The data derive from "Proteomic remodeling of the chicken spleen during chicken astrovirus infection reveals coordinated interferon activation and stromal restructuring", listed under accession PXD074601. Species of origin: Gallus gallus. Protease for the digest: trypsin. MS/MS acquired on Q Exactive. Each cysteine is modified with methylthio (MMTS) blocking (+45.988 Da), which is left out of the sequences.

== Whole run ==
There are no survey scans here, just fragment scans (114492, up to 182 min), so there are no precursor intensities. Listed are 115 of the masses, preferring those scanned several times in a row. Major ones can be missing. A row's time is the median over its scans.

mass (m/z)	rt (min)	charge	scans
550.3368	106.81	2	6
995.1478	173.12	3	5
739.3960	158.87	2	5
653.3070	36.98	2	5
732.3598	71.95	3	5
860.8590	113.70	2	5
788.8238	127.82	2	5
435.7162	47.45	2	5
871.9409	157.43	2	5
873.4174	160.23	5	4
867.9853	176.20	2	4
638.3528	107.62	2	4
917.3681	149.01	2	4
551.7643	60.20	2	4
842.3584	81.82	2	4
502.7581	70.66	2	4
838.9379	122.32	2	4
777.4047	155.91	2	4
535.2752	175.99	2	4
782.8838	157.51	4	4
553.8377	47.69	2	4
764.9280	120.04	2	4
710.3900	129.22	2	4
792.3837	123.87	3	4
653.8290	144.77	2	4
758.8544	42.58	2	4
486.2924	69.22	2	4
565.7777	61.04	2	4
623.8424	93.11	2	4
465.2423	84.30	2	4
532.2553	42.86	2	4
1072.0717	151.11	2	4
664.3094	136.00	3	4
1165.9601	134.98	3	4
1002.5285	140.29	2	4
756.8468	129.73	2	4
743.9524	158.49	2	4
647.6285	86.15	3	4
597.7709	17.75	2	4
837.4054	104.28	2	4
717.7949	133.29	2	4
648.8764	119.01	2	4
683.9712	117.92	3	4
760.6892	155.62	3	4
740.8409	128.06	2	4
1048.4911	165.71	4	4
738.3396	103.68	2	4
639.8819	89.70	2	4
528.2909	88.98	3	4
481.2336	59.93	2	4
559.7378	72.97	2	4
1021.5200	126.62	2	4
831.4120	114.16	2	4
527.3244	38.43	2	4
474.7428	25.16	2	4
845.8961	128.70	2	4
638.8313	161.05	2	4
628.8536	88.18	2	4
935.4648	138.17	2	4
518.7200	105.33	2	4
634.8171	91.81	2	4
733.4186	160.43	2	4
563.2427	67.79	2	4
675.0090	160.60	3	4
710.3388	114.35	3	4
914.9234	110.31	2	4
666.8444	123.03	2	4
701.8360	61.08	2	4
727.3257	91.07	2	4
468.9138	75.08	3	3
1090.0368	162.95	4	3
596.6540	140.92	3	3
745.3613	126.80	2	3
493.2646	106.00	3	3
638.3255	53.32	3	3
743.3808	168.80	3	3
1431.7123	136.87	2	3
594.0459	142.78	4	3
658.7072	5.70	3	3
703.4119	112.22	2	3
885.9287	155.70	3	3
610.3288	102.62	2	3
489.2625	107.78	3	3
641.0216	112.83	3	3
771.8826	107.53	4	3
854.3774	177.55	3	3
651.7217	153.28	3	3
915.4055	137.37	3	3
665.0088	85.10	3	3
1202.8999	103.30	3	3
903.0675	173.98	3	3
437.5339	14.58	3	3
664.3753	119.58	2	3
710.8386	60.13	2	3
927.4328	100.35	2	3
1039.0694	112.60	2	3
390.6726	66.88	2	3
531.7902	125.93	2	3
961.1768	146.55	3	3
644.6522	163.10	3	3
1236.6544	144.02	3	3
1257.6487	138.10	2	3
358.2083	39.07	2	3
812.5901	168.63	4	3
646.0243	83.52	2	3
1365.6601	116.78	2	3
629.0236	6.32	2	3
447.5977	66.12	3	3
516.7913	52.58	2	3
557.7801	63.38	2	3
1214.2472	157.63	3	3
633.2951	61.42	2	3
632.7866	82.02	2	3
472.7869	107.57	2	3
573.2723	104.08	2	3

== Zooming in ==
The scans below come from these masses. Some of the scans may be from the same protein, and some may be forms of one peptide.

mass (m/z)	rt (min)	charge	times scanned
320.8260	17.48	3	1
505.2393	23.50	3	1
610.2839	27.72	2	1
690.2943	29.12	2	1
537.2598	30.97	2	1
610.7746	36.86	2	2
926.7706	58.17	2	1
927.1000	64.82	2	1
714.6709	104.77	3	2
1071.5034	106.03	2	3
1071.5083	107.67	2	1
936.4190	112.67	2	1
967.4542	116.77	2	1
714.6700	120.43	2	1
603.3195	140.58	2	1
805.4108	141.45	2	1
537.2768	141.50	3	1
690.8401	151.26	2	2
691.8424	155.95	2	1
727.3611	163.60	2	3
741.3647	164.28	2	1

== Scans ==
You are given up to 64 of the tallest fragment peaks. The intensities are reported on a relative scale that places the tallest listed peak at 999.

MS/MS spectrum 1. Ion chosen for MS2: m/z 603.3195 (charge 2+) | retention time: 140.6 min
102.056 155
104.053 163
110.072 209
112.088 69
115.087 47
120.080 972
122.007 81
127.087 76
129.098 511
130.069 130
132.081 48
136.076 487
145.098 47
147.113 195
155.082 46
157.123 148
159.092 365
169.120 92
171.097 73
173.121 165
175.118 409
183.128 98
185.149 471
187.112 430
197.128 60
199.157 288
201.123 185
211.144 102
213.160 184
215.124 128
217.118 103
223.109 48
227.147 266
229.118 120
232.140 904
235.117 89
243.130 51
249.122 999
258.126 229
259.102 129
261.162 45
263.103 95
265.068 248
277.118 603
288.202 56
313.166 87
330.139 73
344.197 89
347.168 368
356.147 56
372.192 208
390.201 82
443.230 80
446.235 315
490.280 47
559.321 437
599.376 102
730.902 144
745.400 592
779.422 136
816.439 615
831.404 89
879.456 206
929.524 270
Proposed peptide: EFIAWLVN(deam)GR - very high
From: Pro-glucagon (GCG, P68259)
Fragment annotation:
102.056	a1
112.088	imm R-17
120.080	imm F
159.092	imm W
175.118	y1
213.160	int. LV
232.140	y2
249.122	a2
258.126	int. AW
261.162	int. FI
277.118	b2
330.139	y3-17
347.168	y3
372.192	b3-18
390.201	b3
443.230	b4-18
446.235	y4
559.321	y5
745.400	y6
816.439	y7
929.524	y8

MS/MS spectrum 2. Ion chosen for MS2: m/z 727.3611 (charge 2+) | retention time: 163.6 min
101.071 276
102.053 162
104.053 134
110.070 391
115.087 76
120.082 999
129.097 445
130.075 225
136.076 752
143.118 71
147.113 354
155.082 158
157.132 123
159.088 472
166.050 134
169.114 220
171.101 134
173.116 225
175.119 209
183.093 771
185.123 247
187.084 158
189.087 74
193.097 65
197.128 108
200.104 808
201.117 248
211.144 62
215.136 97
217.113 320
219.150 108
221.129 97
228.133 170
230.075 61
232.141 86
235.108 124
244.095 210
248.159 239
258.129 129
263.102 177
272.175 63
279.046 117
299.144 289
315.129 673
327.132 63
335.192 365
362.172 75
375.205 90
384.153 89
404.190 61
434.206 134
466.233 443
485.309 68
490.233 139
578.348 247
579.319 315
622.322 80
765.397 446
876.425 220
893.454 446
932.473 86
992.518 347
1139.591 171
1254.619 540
Proposed peptide: AQDFVQWLMSTK - very high
From: Pro-glucagon (GCG, P68259)
Fragment annotation:
101.071	imm Q
104.053	imm M
120.082	imm F
147.113	y1
189.087	int. ST
200.104	b2
228.133	int. VQ
235.108	int. DF-28
244.095	int. QD
248.159	y2
263.102	int. DF
315.129	b3
335.192	y3
362.172	int. DFV
375.205	int. FVQ
466.233	y4
490.233	int. QDFV
579.319	y5
765.397	y6
876.425	y7-17
893.454	y7
992.518	y8
1139.591	y9
1254.619	y10

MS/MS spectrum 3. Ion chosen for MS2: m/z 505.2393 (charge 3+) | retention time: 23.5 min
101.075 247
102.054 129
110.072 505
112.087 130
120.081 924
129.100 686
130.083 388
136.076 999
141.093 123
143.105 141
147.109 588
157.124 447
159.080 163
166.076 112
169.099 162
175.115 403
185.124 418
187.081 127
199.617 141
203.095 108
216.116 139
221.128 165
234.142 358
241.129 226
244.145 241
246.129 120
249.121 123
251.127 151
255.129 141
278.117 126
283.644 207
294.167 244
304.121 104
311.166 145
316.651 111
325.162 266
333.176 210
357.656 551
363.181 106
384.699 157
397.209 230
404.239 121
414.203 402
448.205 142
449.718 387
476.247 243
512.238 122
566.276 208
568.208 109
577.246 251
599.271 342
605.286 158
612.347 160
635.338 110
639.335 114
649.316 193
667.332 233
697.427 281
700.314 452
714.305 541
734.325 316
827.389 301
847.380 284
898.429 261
Proposed peptide: RHSQGTFTSDYSK - very high
From: Pro-glucagon (GCG, P68259)
Fragment annotation:
110.072	imm H
112.087	imm R-17
120.081	imm F
136.076	imm Y
234.142	y2
246.129	b4-18^2
255.129	b4^2
283.644	b5^2
294.167	b2
325.162	b6-18^2
397.209	y3
449.718	b8-17^2
512.238	y4
566.276	b5
599.271	y5
639.335	a6
649.316	b6-18
667.332	b6
700.314	y6
847.380	y7
898.429	b8-17

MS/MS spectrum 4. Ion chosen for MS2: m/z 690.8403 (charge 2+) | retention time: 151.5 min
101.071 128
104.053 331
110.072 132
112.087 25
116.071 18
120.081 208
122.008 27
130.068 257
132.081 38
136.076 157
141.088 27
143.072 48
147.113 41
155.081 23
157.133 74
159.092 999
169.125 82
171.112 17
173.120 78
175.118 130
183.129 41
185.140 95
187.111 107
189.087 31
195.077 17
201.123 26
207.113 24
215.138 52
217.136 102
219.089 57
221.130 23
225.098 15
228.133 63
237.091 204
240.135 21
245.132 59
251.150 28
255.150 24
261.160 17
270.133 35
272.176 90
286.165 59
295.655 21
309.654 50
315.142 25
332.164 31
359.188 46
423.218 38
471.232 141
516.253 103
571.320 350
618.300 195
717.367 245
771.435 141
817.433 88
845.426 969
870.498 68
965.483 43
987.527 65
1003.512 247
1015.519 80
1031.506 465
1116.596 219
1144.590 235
Proposed peptide: RAQDFVQWLMS - very high
From: Pro-glucagon (GCG, P68259)
Fragment annotation:
101.071	imm Q
104.053	imm M
112.087	imm R-17
120.081	imm F
159.092	imm W
217.136	int. LM-28
228.133	int. VQ
237.091	y2
245.132	int. LM
309.654	b5^2
332.164	y3-18
359.188	b6^2
423.218	b7^2
471.232	b4
516.253	b8^2
618.300	b5
717.367	b6
817.433	a7
845.426	b7
1003.512	a8
1031.506	b8
1116.596	a9
1144.590	b9

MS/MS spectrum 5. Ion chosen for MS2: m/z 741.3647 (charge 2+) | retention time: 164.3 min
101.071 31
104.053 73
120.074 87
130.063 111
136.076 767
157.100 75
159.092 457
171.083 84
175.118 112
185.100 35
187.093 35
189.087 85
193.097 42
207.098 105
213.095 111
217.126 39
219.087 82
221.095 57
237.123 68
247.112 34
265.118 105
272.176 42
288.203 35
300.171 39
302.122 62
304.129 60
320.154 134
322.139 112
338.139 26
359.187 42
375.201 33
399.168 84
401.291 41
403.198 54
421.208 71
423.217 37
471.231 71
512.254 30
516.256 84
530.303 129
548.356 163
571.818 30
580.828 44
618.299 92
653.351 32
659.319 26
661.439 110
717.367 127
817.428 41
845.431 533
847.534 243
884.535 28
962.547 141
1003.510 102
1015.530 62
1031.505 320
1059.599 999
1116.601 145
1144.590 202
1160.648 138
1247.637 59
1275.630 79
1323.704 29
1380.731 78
Compared with scan 4, the neutral mass is about 101.05 Da heavier. The peaks in common include scan 4's b5, b6, b6^2, b7, b7^2, b8, b8^2 and b9. Moved by the same mass: that scan's y2 to 338.139 (y3 here).
Proposed peptide: RAQDFVQWLMST - very high
From: Pro-glucagon (GCG, P68259)
Fragment annotation:
101.071	imm Q
104.053	imm M
159.092	imm W
189.087	y2-18
207.098	y2
338.139	y3
359.187	b6^2
375.201	int. FVQ
423.217	b7^2
471.231	b4
516.256	b8^2
618.299	b5
717.367	b6
817.428	a7
845.431	b7
1003.510	a8
1031.505	b8
1116.601	a9
1144.590	b9
1247.637	a10
1275.630	b10

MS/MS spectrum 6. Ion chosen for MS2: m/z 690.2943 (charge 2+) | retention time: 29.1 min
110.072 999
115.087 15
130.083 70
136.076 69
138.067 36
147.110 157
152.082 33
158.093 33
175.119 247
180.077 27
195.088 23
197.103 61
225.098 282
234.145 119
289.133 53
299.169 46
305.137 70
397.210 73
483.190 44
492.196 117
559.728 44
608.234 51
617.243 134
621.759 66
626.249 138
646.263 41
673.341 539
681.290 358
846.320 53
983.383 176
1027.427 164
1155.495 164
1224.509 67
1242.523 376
Proposed peptide: HSQGTFTSDYSK, carrying a sodium ion in place of a proton (+21.982 Da) at an undetermined site - high
From: Pro-glucagon (GCG, P68259)
Fragment annotation:
110.072	imm H
136.076	imm Y
197.103	a2
225.098	b2
234.145	y2
397.210	y3
483.190	b9-18^2
492.196	b9^2
608.234	b11-18^2
617.243	b11^2
681.290	precursor-18^2
983.383	b9
1027.427	y9
1155.495	y10
1224.509	y11-18
1242.523	y11

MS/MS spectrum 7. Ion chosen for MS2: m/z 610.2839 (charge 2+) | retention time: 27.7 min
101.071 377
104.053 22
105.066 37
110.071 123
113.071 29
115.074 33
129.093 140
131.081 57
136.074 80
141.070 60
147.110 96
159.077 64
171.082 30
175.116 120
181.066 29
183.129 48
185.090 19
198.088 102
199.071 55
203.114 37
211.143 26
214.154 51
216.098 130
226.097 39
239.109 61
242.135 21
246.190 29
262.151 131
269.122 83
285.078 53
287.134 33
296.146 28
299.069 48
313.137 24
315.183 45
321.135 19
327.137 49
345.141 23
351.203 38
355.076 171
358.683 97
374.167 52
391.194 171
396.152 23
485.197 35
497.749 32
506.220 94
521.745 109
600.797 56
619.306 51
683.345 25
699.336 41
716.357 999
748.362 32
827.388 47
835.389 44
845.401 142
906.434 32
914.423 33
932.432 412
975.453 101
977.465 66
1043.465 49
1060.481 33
Proposed peptide: ASQSEPLDESR with an M+1 precursor - very high
From: Pro-glucagon (GCG, P68259)
Fragment annotation:
101.071	imm Q
131.081	a2
159.077	b2
198.088	int. SQ-18
211.143	int. PL
216.098	int. SQ
262.151	y2
269.122	b3-18
287.134	b3
345.141	int. QSE
358.683	y6^2
374.167	b4
391.194	y3
485.197	b5-18
506.220	y4
521.745	y9-18^2
619.306	y5
699.336	y6-17
716.357	y6
827.388	y7-18
845.401	y7
914.423	y8-18
932.432	y8
1043.465	y9-17
1060.481	y9

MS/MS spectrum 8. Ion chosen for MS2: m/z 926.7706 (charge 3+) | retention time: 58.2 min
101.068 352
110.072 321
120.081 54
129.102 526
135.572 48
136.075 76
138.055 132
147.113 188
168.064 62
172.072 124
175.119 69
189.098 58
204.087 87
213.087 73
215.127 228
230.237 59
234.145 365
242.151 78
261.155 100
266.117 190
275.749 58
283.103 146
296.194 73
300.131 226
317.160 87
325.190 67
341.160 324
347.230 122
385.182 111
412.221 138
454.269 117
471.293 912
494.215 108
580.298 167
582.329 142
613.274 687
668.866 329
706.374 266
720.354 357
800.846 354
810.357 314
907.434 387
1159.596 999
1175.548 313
Proposed peptide: NGQQGQEDKENDKFPDQLSSNAISK with an M+1 precursor - high
From: Pro-glucagon (GCG, P68259)
Fragment annotation:
120.081	imm F
129.102	y1-18
147.113	y1
172.072	b2
213.087	int. PD
234.145	y2
242.151	int. QL
283.103	b3-17
300.131	b3
347.230	y3
580.298	y11^2
613.274	b6
706.374	y7
1159.596	y11

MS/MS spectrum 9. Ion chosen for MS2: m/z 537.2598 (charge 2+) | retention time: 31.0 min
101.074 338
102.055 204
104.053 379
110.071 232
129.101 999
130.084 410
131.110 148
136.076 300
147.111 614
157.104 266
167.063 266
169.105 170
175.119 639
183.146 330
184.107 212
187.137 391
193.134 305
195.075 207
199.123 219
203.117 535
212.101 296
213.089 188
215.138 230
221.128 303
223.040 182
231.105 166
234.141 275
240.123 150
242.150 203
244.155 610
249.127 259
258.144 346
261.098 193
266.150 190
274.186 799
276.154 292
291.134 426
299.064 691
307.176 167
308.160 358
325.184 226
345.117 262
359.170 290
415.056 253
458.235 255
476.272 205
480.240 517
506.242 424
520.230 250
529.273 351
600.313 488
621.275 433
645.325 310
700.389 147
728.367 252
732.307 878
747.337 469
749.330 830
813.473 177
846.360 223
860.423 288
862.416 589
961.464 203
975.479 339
Proposed peptide: NPLQDTEEK - very high
From: Pro-glucagon (GCG, P68259)
Fragment annotation:
102.055	imm E
129.101	y1-18
130.084	y1-17
147.111	y1
184.107	a2
195.075	b2-17
212.101	b2
258.144	y2-18
276.154	y2
307.176	b3-18
308.160	b3-17
325.184	b3
480.240	y8^2
506.242	y4
621.275	y5
732.307	y6-17
749.330	y6
862.416	y7

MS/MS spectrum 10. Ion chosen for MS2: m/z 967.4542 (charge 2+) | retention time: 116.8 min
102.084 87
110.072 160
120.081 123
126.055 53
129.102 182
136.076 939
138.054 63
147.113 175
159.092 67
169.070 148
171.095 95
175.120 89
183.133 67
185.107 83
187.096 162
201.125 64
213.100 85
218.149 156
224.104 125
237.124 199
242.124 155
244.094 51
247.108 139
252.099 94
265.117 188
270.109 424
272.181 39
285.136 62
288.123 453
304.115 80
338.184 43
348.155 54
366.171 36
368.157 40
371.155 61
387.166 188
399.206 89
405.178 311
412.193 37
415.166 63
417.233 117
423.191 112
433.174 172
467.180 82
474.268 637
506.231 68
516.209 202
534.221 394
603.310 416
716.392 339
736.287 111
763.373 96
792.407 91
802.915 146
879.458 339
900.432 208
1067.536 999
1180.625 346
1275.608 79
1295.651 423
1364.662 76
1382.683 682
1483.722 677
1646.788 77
Proposed peptide: EGTYTSDITSYLEGQAAK - very high
From: Pro-glucagon (GCG, P68259)
Fragment annotation:
129.102	y1-18
136.076	imm Y
147.113	y1
201.125	y2-17
218.149	y2
237.124	int. TY-28
247.108	int. TY-18
265.117	int. TY
270.109	b3-18
288.123	b3
304.115	int. TSD
423.191	int. GTYT
433.174	b4-18
467.180	int. YTSD
474.268	y5
534.221	b5-18
603.310	y6
716.392	y7
736.287	b7-18
879.458	y8
1067.536	y10
1180.625	y11
1295.651	y12
1364.662	y13-18
1382.683	y13
1483.722	y14
1646.788	y15

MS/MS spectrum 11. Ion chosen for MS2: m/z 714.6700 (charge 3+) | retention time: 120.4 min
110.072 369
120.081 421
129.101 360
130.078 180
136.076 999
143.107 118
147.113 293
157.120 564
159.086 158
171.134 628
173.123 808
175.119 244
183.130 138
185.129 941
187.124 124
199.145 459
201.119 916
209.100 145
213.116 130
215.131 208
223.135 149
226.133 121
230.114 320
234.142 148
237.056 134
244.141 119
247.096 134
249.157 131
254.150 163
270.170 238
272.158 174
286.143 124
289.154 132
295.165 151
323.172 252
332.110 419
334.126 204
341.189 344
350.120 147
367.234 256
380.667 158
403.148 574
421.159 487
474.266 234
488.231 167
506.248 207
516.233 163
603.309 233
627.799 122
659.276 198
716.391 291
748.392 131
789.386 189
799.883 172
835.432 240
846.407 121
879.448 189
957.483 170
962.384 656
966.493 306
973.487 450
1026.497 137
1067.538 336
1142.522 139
Relative to scan 10, this peptide measures about 208.09 Da heavier. Shared peaks include that scan's y1, y5, y6, y7, y8 and y10.
Proposed peptide: HAEGTYTSDITSYLEGQAAK - very high
From: Pro-glucagon (GCG, P68259)
Fragment annotation:
110.072	imm H
129.101	y1-18
136.076	imm Y
147.113	y1
209.100	b2
272.158	y3-17
380.667	b7^2
474.266	y5
603.309	y6
659.276	b6
716.391	y7
879.448	y8
962.384	b9
966.493	y9
1067.538	y10

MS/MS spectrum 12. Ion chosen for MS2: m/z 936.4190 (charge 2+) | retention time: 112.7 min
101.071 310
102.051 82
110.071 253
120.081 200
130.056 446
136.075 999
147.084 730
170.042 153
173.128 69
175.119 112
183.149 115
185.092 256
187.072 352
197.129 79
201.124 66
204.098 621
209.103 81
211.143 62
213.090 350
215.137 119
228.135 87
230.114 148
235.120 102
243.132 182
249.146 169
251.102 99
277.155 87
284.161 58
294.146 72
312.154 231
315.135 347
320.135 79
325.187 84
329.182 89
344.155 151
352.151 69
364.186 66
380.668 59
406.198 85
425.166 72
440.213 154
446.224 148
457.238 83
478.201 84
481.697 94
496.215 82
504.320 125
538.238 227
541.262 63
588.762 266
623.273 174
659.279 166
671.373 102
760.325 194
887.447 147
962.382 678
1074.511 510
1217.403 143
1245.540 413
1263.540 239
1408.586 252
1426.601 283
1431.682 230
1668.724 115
Relative to scan 11, this peptide measures about 270.16 Da lighter. Recurring here: that scan's b2, b6 and b9. Shifted by that mass: scan 11's y5 to 204.098 (y2 here), y7 to 446.224 (y4 here).
Proposed peptide: HAEGTYTSDITSYLEGQ - very high
From: Pro-glucagon (GCG, P68259)
Fragment annotation:
101.071	imm Q
110.071	imm H
136.075	imm Y
187.072	y2-17
197.129	int. IT-18
204.098	y2
209.103	b2
215.137	int. IT
243.132	int. LE
251.102	int. SY
277.155	int. YL
320.135	b3-18
352.151	int. YTS
364.186	int. SYL
406.198	int. YLE
446.224	y4
478.201	b5-18
481.697	b9^2
496.215	b5
538.238	b10^2
588.762	b11^2
623.273	b12-18^2
659.279	b6
760.325	b7
962.382	b9
1245.540	b12-18
1263.540	b12
1426.601	b13
1668.724	b15

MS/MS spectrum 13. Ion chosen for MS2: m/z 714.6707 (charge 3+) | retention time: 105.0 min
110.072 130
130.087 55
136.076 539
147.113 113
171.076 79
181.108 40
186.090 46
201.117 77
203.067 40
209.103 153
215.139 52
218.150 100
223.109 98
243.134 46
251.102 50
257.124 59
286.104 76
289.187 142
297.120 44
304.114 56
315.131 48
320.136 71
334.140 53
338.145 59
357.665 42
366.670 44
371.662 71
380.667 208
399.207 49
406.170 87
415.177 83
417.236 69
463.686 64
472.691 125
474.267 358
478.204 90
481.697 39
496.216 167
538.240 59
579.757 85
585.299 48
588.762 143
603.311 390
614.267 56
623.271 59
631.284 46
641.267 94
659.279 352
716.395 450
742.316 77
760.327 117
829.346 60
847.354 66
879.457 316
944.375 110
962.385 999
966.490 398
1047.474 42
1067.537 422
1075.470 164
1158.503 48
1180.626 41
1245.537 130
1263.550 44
Same precursor as scan 11, but 15 min earlier. Recurring here: that scan's b9, y1, y5, y6, y7, y8, y9 and y10.
Proposed peptide: HAEGTYTSDITSYLEGQAAK - very high
From: Pro-glucagon (GCG, P68259)
Fragment annotation:
110.072	imm H
130.087	y1-17
136.076	imm Y
147.113	y1
181.108	a2
203.067	int. SD
209.103	b2
215.139	int. IT
218.150	y2
223.109	int. SY-28
243.134	int. LE
251.102	int. SY
257.124	int. GQA
286.104	int. TSD-18
289.187	y3
297.120	int. EGQ-18
304.114	int. TSD
315.131	int. EGQ
320.136	b3-18
338.145	b3
371.662	b7-18^2
380.667	b7^2
415.177	b8-18^2
472.691	b9-18^2
474.267	y5
478.204	b5-18
481.697	b9^2
496.216	b5
538.240	b10^2
579.757	b11-18^2
585.299	y6-18
588.762	b11^2
603.311	y6
623.271	b12-18^2
631.284	a6
641.267	b6-18
659.279	b6
716.395	y7
742.316	b7-18
760.327	b7
829.346	b8-18
847.354	b8
879.457	y8
944.375	b9-18
962.385	b9
966.490	y9
1047.474	a10
1067.537	y10
1075.470	b10
1158.503	b11-18
1180.626	y11
1245.537	b12-18
1263.550	b12

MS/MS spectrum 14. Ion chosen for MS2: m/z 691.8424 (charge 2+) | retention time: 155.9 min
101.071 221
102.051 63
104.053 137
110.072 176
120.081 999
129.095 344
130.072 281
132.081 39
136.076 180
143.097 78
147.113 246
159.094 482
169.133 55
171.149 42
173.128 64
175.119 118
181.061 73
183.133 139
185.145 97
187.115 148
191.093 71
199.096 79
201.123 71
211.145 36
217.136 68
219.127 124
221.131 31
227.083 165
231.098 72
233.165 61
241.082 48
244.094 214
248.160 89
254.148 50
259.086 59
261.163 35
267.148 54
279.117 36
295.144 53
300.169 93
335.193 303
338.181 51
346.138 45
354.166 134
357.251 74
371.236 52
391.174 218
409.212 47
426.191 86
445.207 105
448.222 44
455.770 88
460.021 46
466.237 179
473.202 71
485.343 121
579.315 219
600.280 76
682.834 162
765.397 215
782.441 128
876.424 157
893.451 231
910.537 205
Relative to scan 2, the neutral mass is about 71.04 Da lighter. The peaks in common include scan 2's y1, y2, y3, y4, y5, y6 and y7. Shifted by that mass: scan 2's b3 to 244.094 (b2 here).
Proposed peptide: QDFVQWLMSTK - very high
From: Pro-glucagon (GCG, P68259)
Fragment annotation:
101.071	a1
104.053	imm M
120.081	imm F
147.113	y1
159.094	imm W
244.094	b2
248.160	y2
300.169	int. WL
335.193	y3
448.222	y4-18
466.237	y4
473.202	b4-17
579.315	y5
600.280	b5-18
682.834	precursor-18^2
765.397	y6
876.424	y7-17
893.451	y7

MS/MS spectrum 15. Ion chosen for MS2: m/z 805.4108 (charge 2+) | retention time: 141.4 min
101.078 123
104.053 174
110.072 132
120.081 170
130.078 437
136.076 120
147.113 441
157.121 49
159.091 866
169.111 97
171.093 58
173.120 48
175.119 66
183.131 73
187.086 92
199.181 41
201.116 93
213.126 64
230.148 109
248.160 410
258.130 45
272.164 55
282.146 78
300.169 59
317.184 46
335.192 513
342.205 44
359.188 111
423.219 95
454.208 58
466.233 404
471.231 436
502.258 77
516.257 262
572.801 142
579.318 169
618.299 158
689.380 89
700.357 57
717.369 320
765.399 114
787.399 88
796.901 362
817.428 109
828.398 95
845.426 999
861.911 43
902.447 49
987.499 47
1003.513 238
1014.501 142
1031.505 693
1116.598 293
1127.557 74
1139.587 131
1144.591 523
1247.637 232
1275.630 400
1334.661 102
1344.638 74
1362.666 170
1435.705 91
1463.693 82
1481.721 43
Compared with scan 5, this peptide measures about 128.09 Da heavier. Shared peaks include scan 5's b6, b6^2, b7, b7^2, b8, b8^2, b9 and b10. Shifted by that mass: that scan's y2 to 335.192 (y3 here), y3 to 466.233 (y4 here).
Proposed peptide: RAQDFVQWLMSTK - very high
From: Pro-glucagon (GCG, P68259)
Fragment annotation:
104.053	imm M
120.081	imm F
147.113	y1
159.091	imm W
230.148	y2-18
248.160	y2
300.169	int. WL
317.184	y3-18
335.192	y3
359.188	b6^2
423.219	b7^2
454.208	b4-17
466.233	y4
471.231	b4
516.257	b8^2
572.801	b9^2
579.318	y5
618.299	b5
717.369	b6
765.399	y6
796.901	precursor-17^2
817.428	a7
828.398	b7-17
845.426	b7
1003.513	a8
1031.505	b8
1116.598	a9
1127.557	b9-17
1139.587	y9
1144.591	b9
1247.637	a10
1275.630	b10
1334.661	a11
1362.666	b11
1435.705	y12-18

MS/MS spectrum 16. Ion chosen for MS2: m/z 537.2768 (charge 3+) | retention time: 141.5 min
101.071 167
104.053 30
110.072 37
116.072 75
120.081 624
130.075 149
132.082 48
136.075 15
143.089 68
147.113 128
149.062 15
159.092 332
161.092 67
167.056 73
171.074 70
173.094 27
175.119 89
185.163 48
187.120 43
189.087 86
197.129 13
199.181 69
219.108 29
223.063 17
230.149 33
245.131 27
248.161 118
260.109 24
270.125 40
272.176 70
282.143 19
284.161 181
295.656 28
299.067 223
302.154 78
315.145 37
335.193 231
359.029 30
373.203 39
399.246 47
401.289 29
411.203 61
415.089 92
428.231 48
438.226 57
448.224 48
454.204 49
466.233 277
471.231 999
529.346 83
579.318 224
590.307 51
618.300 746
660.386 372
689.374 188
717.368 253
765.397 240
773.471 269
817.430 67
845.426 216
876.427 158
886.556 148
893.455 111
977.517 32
The same neutral mass as scan 15, in a different charge state and at about the same time. Recurring here: that scan's b6, b7, y1, y2, y3, y4, y5 and y6.
Proposed peptide: RAQDFVQWLMSTK - very high
From: Pro-glucagon (GCG, P68259)
Fragment annotation:
101.071	imm Q
104.053	imm M
116.072	y2-17^2
120.081	imm F
147.113	y1
161.092	int. ST-28
189.087	int. ST
230.149	y2-18
245.131	int. LM
248.161	y2
315.145	int. QW
335.193	y3
428.231	int. QWL
438.226	y7-18^2
448.224	y4-18
454.204	b4-17
466.233	y4
471.231	b4
579.318	y5
590.307	a5
618.300	b5
689.374	a6
717.368	b6
765.397	y6
817.430	a7
845.426	b7
876.427	y7-17
893.455	y7

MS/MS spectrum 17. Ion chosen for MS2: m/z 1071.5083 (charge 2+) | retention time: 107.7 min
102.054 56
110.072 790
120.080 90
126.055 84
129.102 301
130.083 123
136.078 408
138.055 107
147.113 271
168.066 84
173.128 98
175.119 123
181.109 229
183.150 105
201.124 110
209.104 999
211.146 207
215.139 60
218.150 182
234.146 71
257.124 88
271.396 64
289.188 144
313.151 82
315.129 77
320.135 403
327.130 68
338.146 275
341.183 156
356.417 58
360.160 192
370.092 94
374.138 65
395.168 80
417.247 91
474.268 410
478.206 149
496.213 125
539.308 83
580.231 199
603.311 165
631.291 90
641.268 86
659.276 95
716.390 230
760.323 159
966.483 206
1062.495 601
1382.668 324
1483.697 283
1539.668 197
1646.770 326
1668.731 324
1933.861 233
The same neutral mass as scan 13, in a different charge state, but 3 min later. Shared peaks include scan 13's b7, y1, y2, y3, y5, y6, y7 and y9.
Proposed peptide: HAEGTYTSDITSYLEGQAAK - very high
From: Pro-glucagon (GCG, P68259)
Fragment annotation:
102.054	imm E
110.072	imm H
129.102	y1-18
136.078	imm Y
147.113	y1
181.109	a2
201.124	y2-17
209.104	b2
215.139	int. IT
218.150	y2
257.124	int. GQA
289.188	y3
315.129	int. EGQ
320.135	b3-18
338.146	b3
395.168	b4
417.247	y4
474.268	y5
478.206	b5-18
496.213	b5
603.311	y6
641.268	b6-18
659.276	b6
716.390	y7
760.323	b7
966.483	y9
1062.495	precursor-18^2
1382.668	y13
1539.668	b14
1646.770	y15
1668.731	b15

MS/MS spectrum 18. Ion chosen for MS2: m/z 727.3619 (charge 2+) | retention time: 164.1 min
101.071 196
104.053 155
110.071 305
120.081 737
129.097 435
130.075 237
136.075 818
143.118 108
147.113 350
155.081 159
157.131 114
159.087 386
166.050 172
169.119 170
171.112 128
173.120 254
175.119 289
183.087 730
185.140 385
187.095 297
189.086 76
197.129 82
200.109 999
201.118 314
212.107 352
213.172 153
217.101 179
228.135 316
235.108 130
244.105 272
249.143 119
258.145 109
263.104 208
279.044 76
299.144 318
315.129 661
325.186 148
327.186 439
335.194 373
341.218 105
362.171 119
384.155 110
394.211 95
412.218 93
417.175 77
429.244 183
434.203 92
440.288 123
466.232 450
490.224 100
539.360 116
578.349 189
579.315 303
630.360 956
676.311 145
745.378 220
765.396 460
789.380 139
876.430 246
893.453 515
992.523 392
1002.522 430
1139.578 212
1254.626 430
Same precursor as scan 2. The peaks in common include scan 2's y3, y4, y5, y6, y7, y8, y9 and y10.
Proposed peptide: AQDFVQWLMSTK - very high
From: Pro-glucagon (GCG, P68259)
Fragment annotation:
101.071	imm Q
104.053	imm M
120.081	imm F
147.113	y1
315.129	b3
335.194	y3
362.171	int. DFV
466.232	y4
579.315	y5
765.396	y6
876.430	y7-17
893.453	y7
992.523	y8
1139.578	y9
1254.626	y10

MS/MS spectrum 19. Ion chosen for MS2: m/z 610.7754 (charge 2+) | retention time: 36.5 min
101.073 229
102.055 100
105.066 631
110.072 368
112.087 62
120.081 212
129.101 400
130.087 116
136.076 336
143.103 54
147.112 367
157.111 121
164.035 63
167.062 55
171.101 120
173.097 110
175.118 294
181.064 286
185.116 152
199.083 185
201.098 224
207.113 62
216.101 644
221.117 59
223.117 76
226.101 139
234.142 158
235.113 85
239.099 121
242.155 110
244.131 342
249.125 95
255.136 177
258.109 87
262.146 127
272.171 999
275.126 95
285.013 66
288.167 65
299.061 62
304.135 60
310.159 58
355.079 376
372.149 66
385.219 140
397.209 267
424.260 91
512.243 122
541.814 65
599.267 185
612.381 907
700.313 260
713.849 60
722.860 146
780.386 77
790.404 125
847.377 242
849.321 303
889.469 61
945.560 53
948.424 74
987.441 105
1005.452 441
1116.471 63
Compared with scan 3, this peptide measures about 293.16 Da lighter. The peaks in common include scan 3's y2, y3, y4, y5, y6 and y7.
Proposed peptide: SQGTFTSDYSK - very high
From: Pro-glucagon (GCG, P68259)
Fragment annotation:
120.081	imm F
129.101	y1-18
130.087	y1-17
136.076	imm Y
147.112	y1
216.101	b2
234.142	y2
397.209	y3
512.243	y4
599.267	y5
700.313	y6
847.377	y7
948.424	y8
987.441	y9-18
1005.452	y9
1116.471	y10-17

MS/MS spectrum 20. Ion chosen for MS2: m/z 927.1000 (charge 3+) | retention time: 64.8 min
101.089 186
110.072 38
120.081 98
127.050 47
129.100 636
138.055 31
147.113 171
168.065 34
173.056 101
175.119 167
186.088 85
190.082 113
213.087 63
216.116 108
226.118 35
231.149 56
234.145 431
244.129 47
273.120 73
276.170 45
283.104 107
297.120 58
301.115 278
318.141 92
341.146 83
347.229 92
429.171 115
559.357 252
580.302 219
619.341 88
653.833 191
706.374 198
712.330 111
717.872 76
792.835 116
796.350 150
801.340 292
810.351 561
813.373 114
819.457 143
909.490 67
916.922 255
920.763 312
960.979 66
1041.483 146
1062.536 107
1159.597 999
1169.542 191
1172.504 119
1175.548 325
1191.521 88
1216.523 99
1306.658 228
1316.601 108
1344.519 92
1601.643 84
Proposed peptide: N(deam)GQQGQEDKENDKFPDQLSSNAISK with an M+1 precursor - high
From: Pro-glucagon (GCG, P68259)
Fragment annotation:
120.081	imm F
147.113	y1
173.056	b2
186.088	int. GQ
213.087	int. PD
234.145	y2
244.129	int. DK
273.120	a3
276.170	int. KF
283.104	b3-18
301.115	b3
341.146	int. PDQ
347.229	y3
429.171	b4
580.302	y11^2
619.341	y6
653.833	y12^2
706.374	y7
717.872	y13^2
801.340	b14-18^2
810.351	b14^2
819.457	y8
920.763	precursor-18^3
960.979	y17^2
1062.536	y10
1159.597	y11
1172.504	b21-17^2
1175.548	y21^2
1216.523	b22^2
1306.658	y12
1316.601	b24^2
1344.519	b12

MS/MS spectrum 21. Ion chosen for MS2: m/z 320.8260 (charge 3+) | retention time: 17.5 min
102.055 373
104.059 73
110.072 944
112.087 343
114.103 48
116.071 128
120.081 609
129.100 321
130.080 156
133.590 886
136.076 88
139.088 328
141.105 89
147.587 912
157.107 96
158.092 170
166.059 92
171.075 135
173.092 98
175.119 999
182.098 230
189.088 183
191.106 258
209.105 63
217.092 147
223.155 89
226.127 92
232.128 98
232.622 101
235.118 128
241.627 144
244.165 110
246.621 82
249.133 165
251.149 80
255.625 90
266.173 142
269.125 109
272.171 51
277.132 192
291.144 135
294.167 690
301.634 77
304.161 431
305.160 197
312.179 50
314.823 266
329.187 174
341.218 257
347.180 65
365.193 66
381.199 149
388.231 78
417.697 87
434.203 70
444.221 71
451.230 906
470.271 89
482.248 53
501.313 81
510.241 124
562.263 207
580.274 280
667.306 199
Proposed peptide: RHSEFER - very high
From: Pro-glucagon (GCG, P68259)
Fragment annotation:
102.055	imm E
110.072	imm H
112.087	imm R-17
120.081	imm F
147.587	b2^2
157.107	y1-18
158.092	y1-17
175.119	y1
182.098	b3-18^2
191.106	b3^2
246.621	b4-18^2
255.625	b4^2
266.173	a2
294.167	b2
304.161	y2
314.823	precursor-18^3
381.199	b3
434.203	y3-17
451.230	y3
482.248	a4
510.241	b4
562.263	y4-18
580.274	y4
667.306	y5

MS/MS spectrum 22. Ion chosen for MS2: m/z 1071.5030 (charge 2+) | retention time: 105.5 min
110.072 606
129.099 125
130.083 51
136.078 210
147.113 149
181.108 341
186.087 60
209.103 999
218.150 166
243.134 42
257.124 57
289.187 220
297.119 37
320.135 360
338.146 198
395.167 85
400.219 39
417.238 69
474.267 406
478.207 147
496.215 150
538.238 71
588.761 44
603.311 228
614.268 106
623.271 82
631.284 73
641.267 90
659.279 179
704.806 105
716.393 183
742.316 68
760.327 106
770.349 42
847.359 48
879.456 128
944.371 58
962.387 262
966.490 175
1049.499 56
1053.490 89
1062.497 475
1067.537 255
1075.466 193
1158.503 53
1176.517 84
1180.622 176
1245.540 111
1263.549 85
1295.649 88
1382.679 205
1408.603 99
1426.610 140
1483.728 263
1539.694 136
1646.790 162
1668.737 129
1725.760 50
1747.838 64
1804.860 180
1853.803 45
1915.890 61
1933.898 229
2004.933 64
The same neutral mass as scan 13, at another charge. Shared peaks include that scan's y3, y5, y6, y7, y8, y9, y10 and y11.
Proposed peptide: HAEGTYTSDITSYLEGQAAK - very high
From: Pro-glucagon (GCG, P68259)
Fragment annotation:
110.072	imm H
136.078	imm Y
147.113	y1
181.108	a2
186.087	int. GQ
209.103	b2
218.150	y2
243.134	int. LE
257.124	int. GQA
289.187	y3
320.135	b3-18
338.146	b3
395.167	b4
400.219	y4-17
474.267	y5
478.207	b5-18
496.215	b5
538.238	b10^2
588.761	b11^2
603.311	y6
623.271	b12-18^2
631.284	a6
641.267	b6-18
659.279	b6
704.806	b13-18^2
716.393	y7
742.316	b7-18
760.327	b7
770.349	b14^2
847.359	b8
879.456	y8
944.371	b9-18
962.387	b9
966.490	y9
1062.497	precursor-18^2
1067.537	y10
1075.466	b10
1158.503	b11-18
1176.517	b11
1180.622	y11
1245.540	b12-18
1263.549	b12
1295.649	y12
1382.679	y13
1408.603	b13-18
1426.610	b13
1483.728	y14
1539.694	b14
1646.790	y15
1668.737	b15
1725.760	b16
1747.838	y16
1804.860	y17
1853.803	b17
1915.890	y18-18
1933.898	y18
2004.933	y19

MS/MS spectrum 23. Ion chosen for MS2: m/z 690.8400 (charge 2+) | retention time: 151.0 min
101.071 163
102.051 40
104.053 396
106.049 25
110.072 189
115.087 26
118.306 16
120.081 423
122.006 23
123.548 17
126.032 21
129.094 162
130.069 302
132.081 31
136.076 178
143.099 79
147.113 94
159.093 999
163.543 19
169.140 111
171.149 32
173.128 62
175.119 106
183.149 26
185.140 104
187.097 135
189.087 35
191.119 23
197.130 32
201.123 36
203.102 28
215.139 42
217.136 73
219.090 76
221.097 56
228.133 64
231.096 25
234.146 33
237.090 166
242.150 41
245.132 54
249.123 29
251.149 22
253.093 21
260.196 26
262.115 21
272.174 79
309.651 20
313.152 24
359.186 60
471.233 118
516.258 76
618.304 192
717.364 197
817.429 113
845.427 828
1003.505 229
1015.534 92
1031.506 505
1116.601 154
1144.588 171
The same precursor as scan 4. Shared peaks include that scan's b5^2, b6, b6^2, b7, b8, b8^2, b9 and y2.
Proposed peptide: RAQDFVQWLMS - very high
From: Pro-glucagon (GCG, P68259)
Fragment annotation:
101.071	imm Q
104.053	imm M
106.049	y1
120.081	imm F
159.093	imm W
217.136	int. LM-28
228.133	int. VQ
237.090	y2
245.132	int. LM
309.651	b5^2
359.186	b6^2
471.233	b4
516.258	b8^2
618.304	b5
717.364	b6
817.429	a7
845.427	b7
1003.505	a8
1031.506	b8
1116.601	a9
1144.588	b9

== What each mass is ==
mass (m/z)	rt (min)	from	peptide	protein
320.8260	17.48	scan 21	RHSEFER	GCG
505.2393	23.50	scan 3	RHSQGTFTSDYSK	GCG
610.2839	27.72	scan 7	ASQSEPLDESR with an M+1 precursor	GCG
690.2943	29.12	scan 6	HSQGTFTSDYSK plus a sodium ion in place of a proton (+21.982 Da), site not determined	GCG
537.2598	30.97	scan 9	NPLQDTEEK	GCG
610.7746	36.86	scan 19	SQGTFTSDYSK	GCG
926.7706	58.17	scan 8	NGQQGQEDKENDKFPDQLSSNAISK with an M+1 precursor	GCG
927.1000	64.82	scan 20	N(deam)GQQGQEDKENDKFPDQLSSNAISK with an M+1 precursor	GCG
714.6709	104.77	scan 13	HAEGTYTSDITSYLEGQAAK	GCG
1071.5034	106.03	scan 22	HAEGTYTSDITSYLEGQAAK	GCG
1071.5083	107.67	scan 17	HAEGTYTSDITSYLEGQAAK	GCG
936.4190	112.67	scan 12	HAEGTYTSDITSYLEGQ	GCG
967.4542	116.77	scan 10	EGTYTSDITSYLEGQAAK	GCG
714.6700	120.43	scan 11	HAEGTYTSDITSYLEGQAAK	GCG
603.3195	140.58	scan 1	EFIAWLVN(deam)GR	GCG
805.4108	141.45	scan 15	RAQDFVQWLMSTK	GCG
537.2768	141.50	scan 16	RAQDFVQWLMSTK	GCG
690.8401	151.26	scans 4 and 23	RAQDFVQWLMS	GCG
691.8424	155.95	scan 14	QDFVQWLMSTK	GCG
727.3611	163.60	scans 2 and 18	AQDFVQWLMSTK	GCG
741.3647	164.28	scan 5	RAQDFVQWLMST	GCG

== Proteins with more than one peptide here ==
- Scans 1, 2, 3, 4, 5, 6, 7, 8, 9, 10, 11, 12, 13, 14, 15, 16, 17, 18, 19, 20, 21, 22 and 23: 16 peptides of Pro-glucagon (GCG, P68259). These scans cover residues 23-31, 37-47, 54-66, 72-84 and 86-147 of its 206 residues.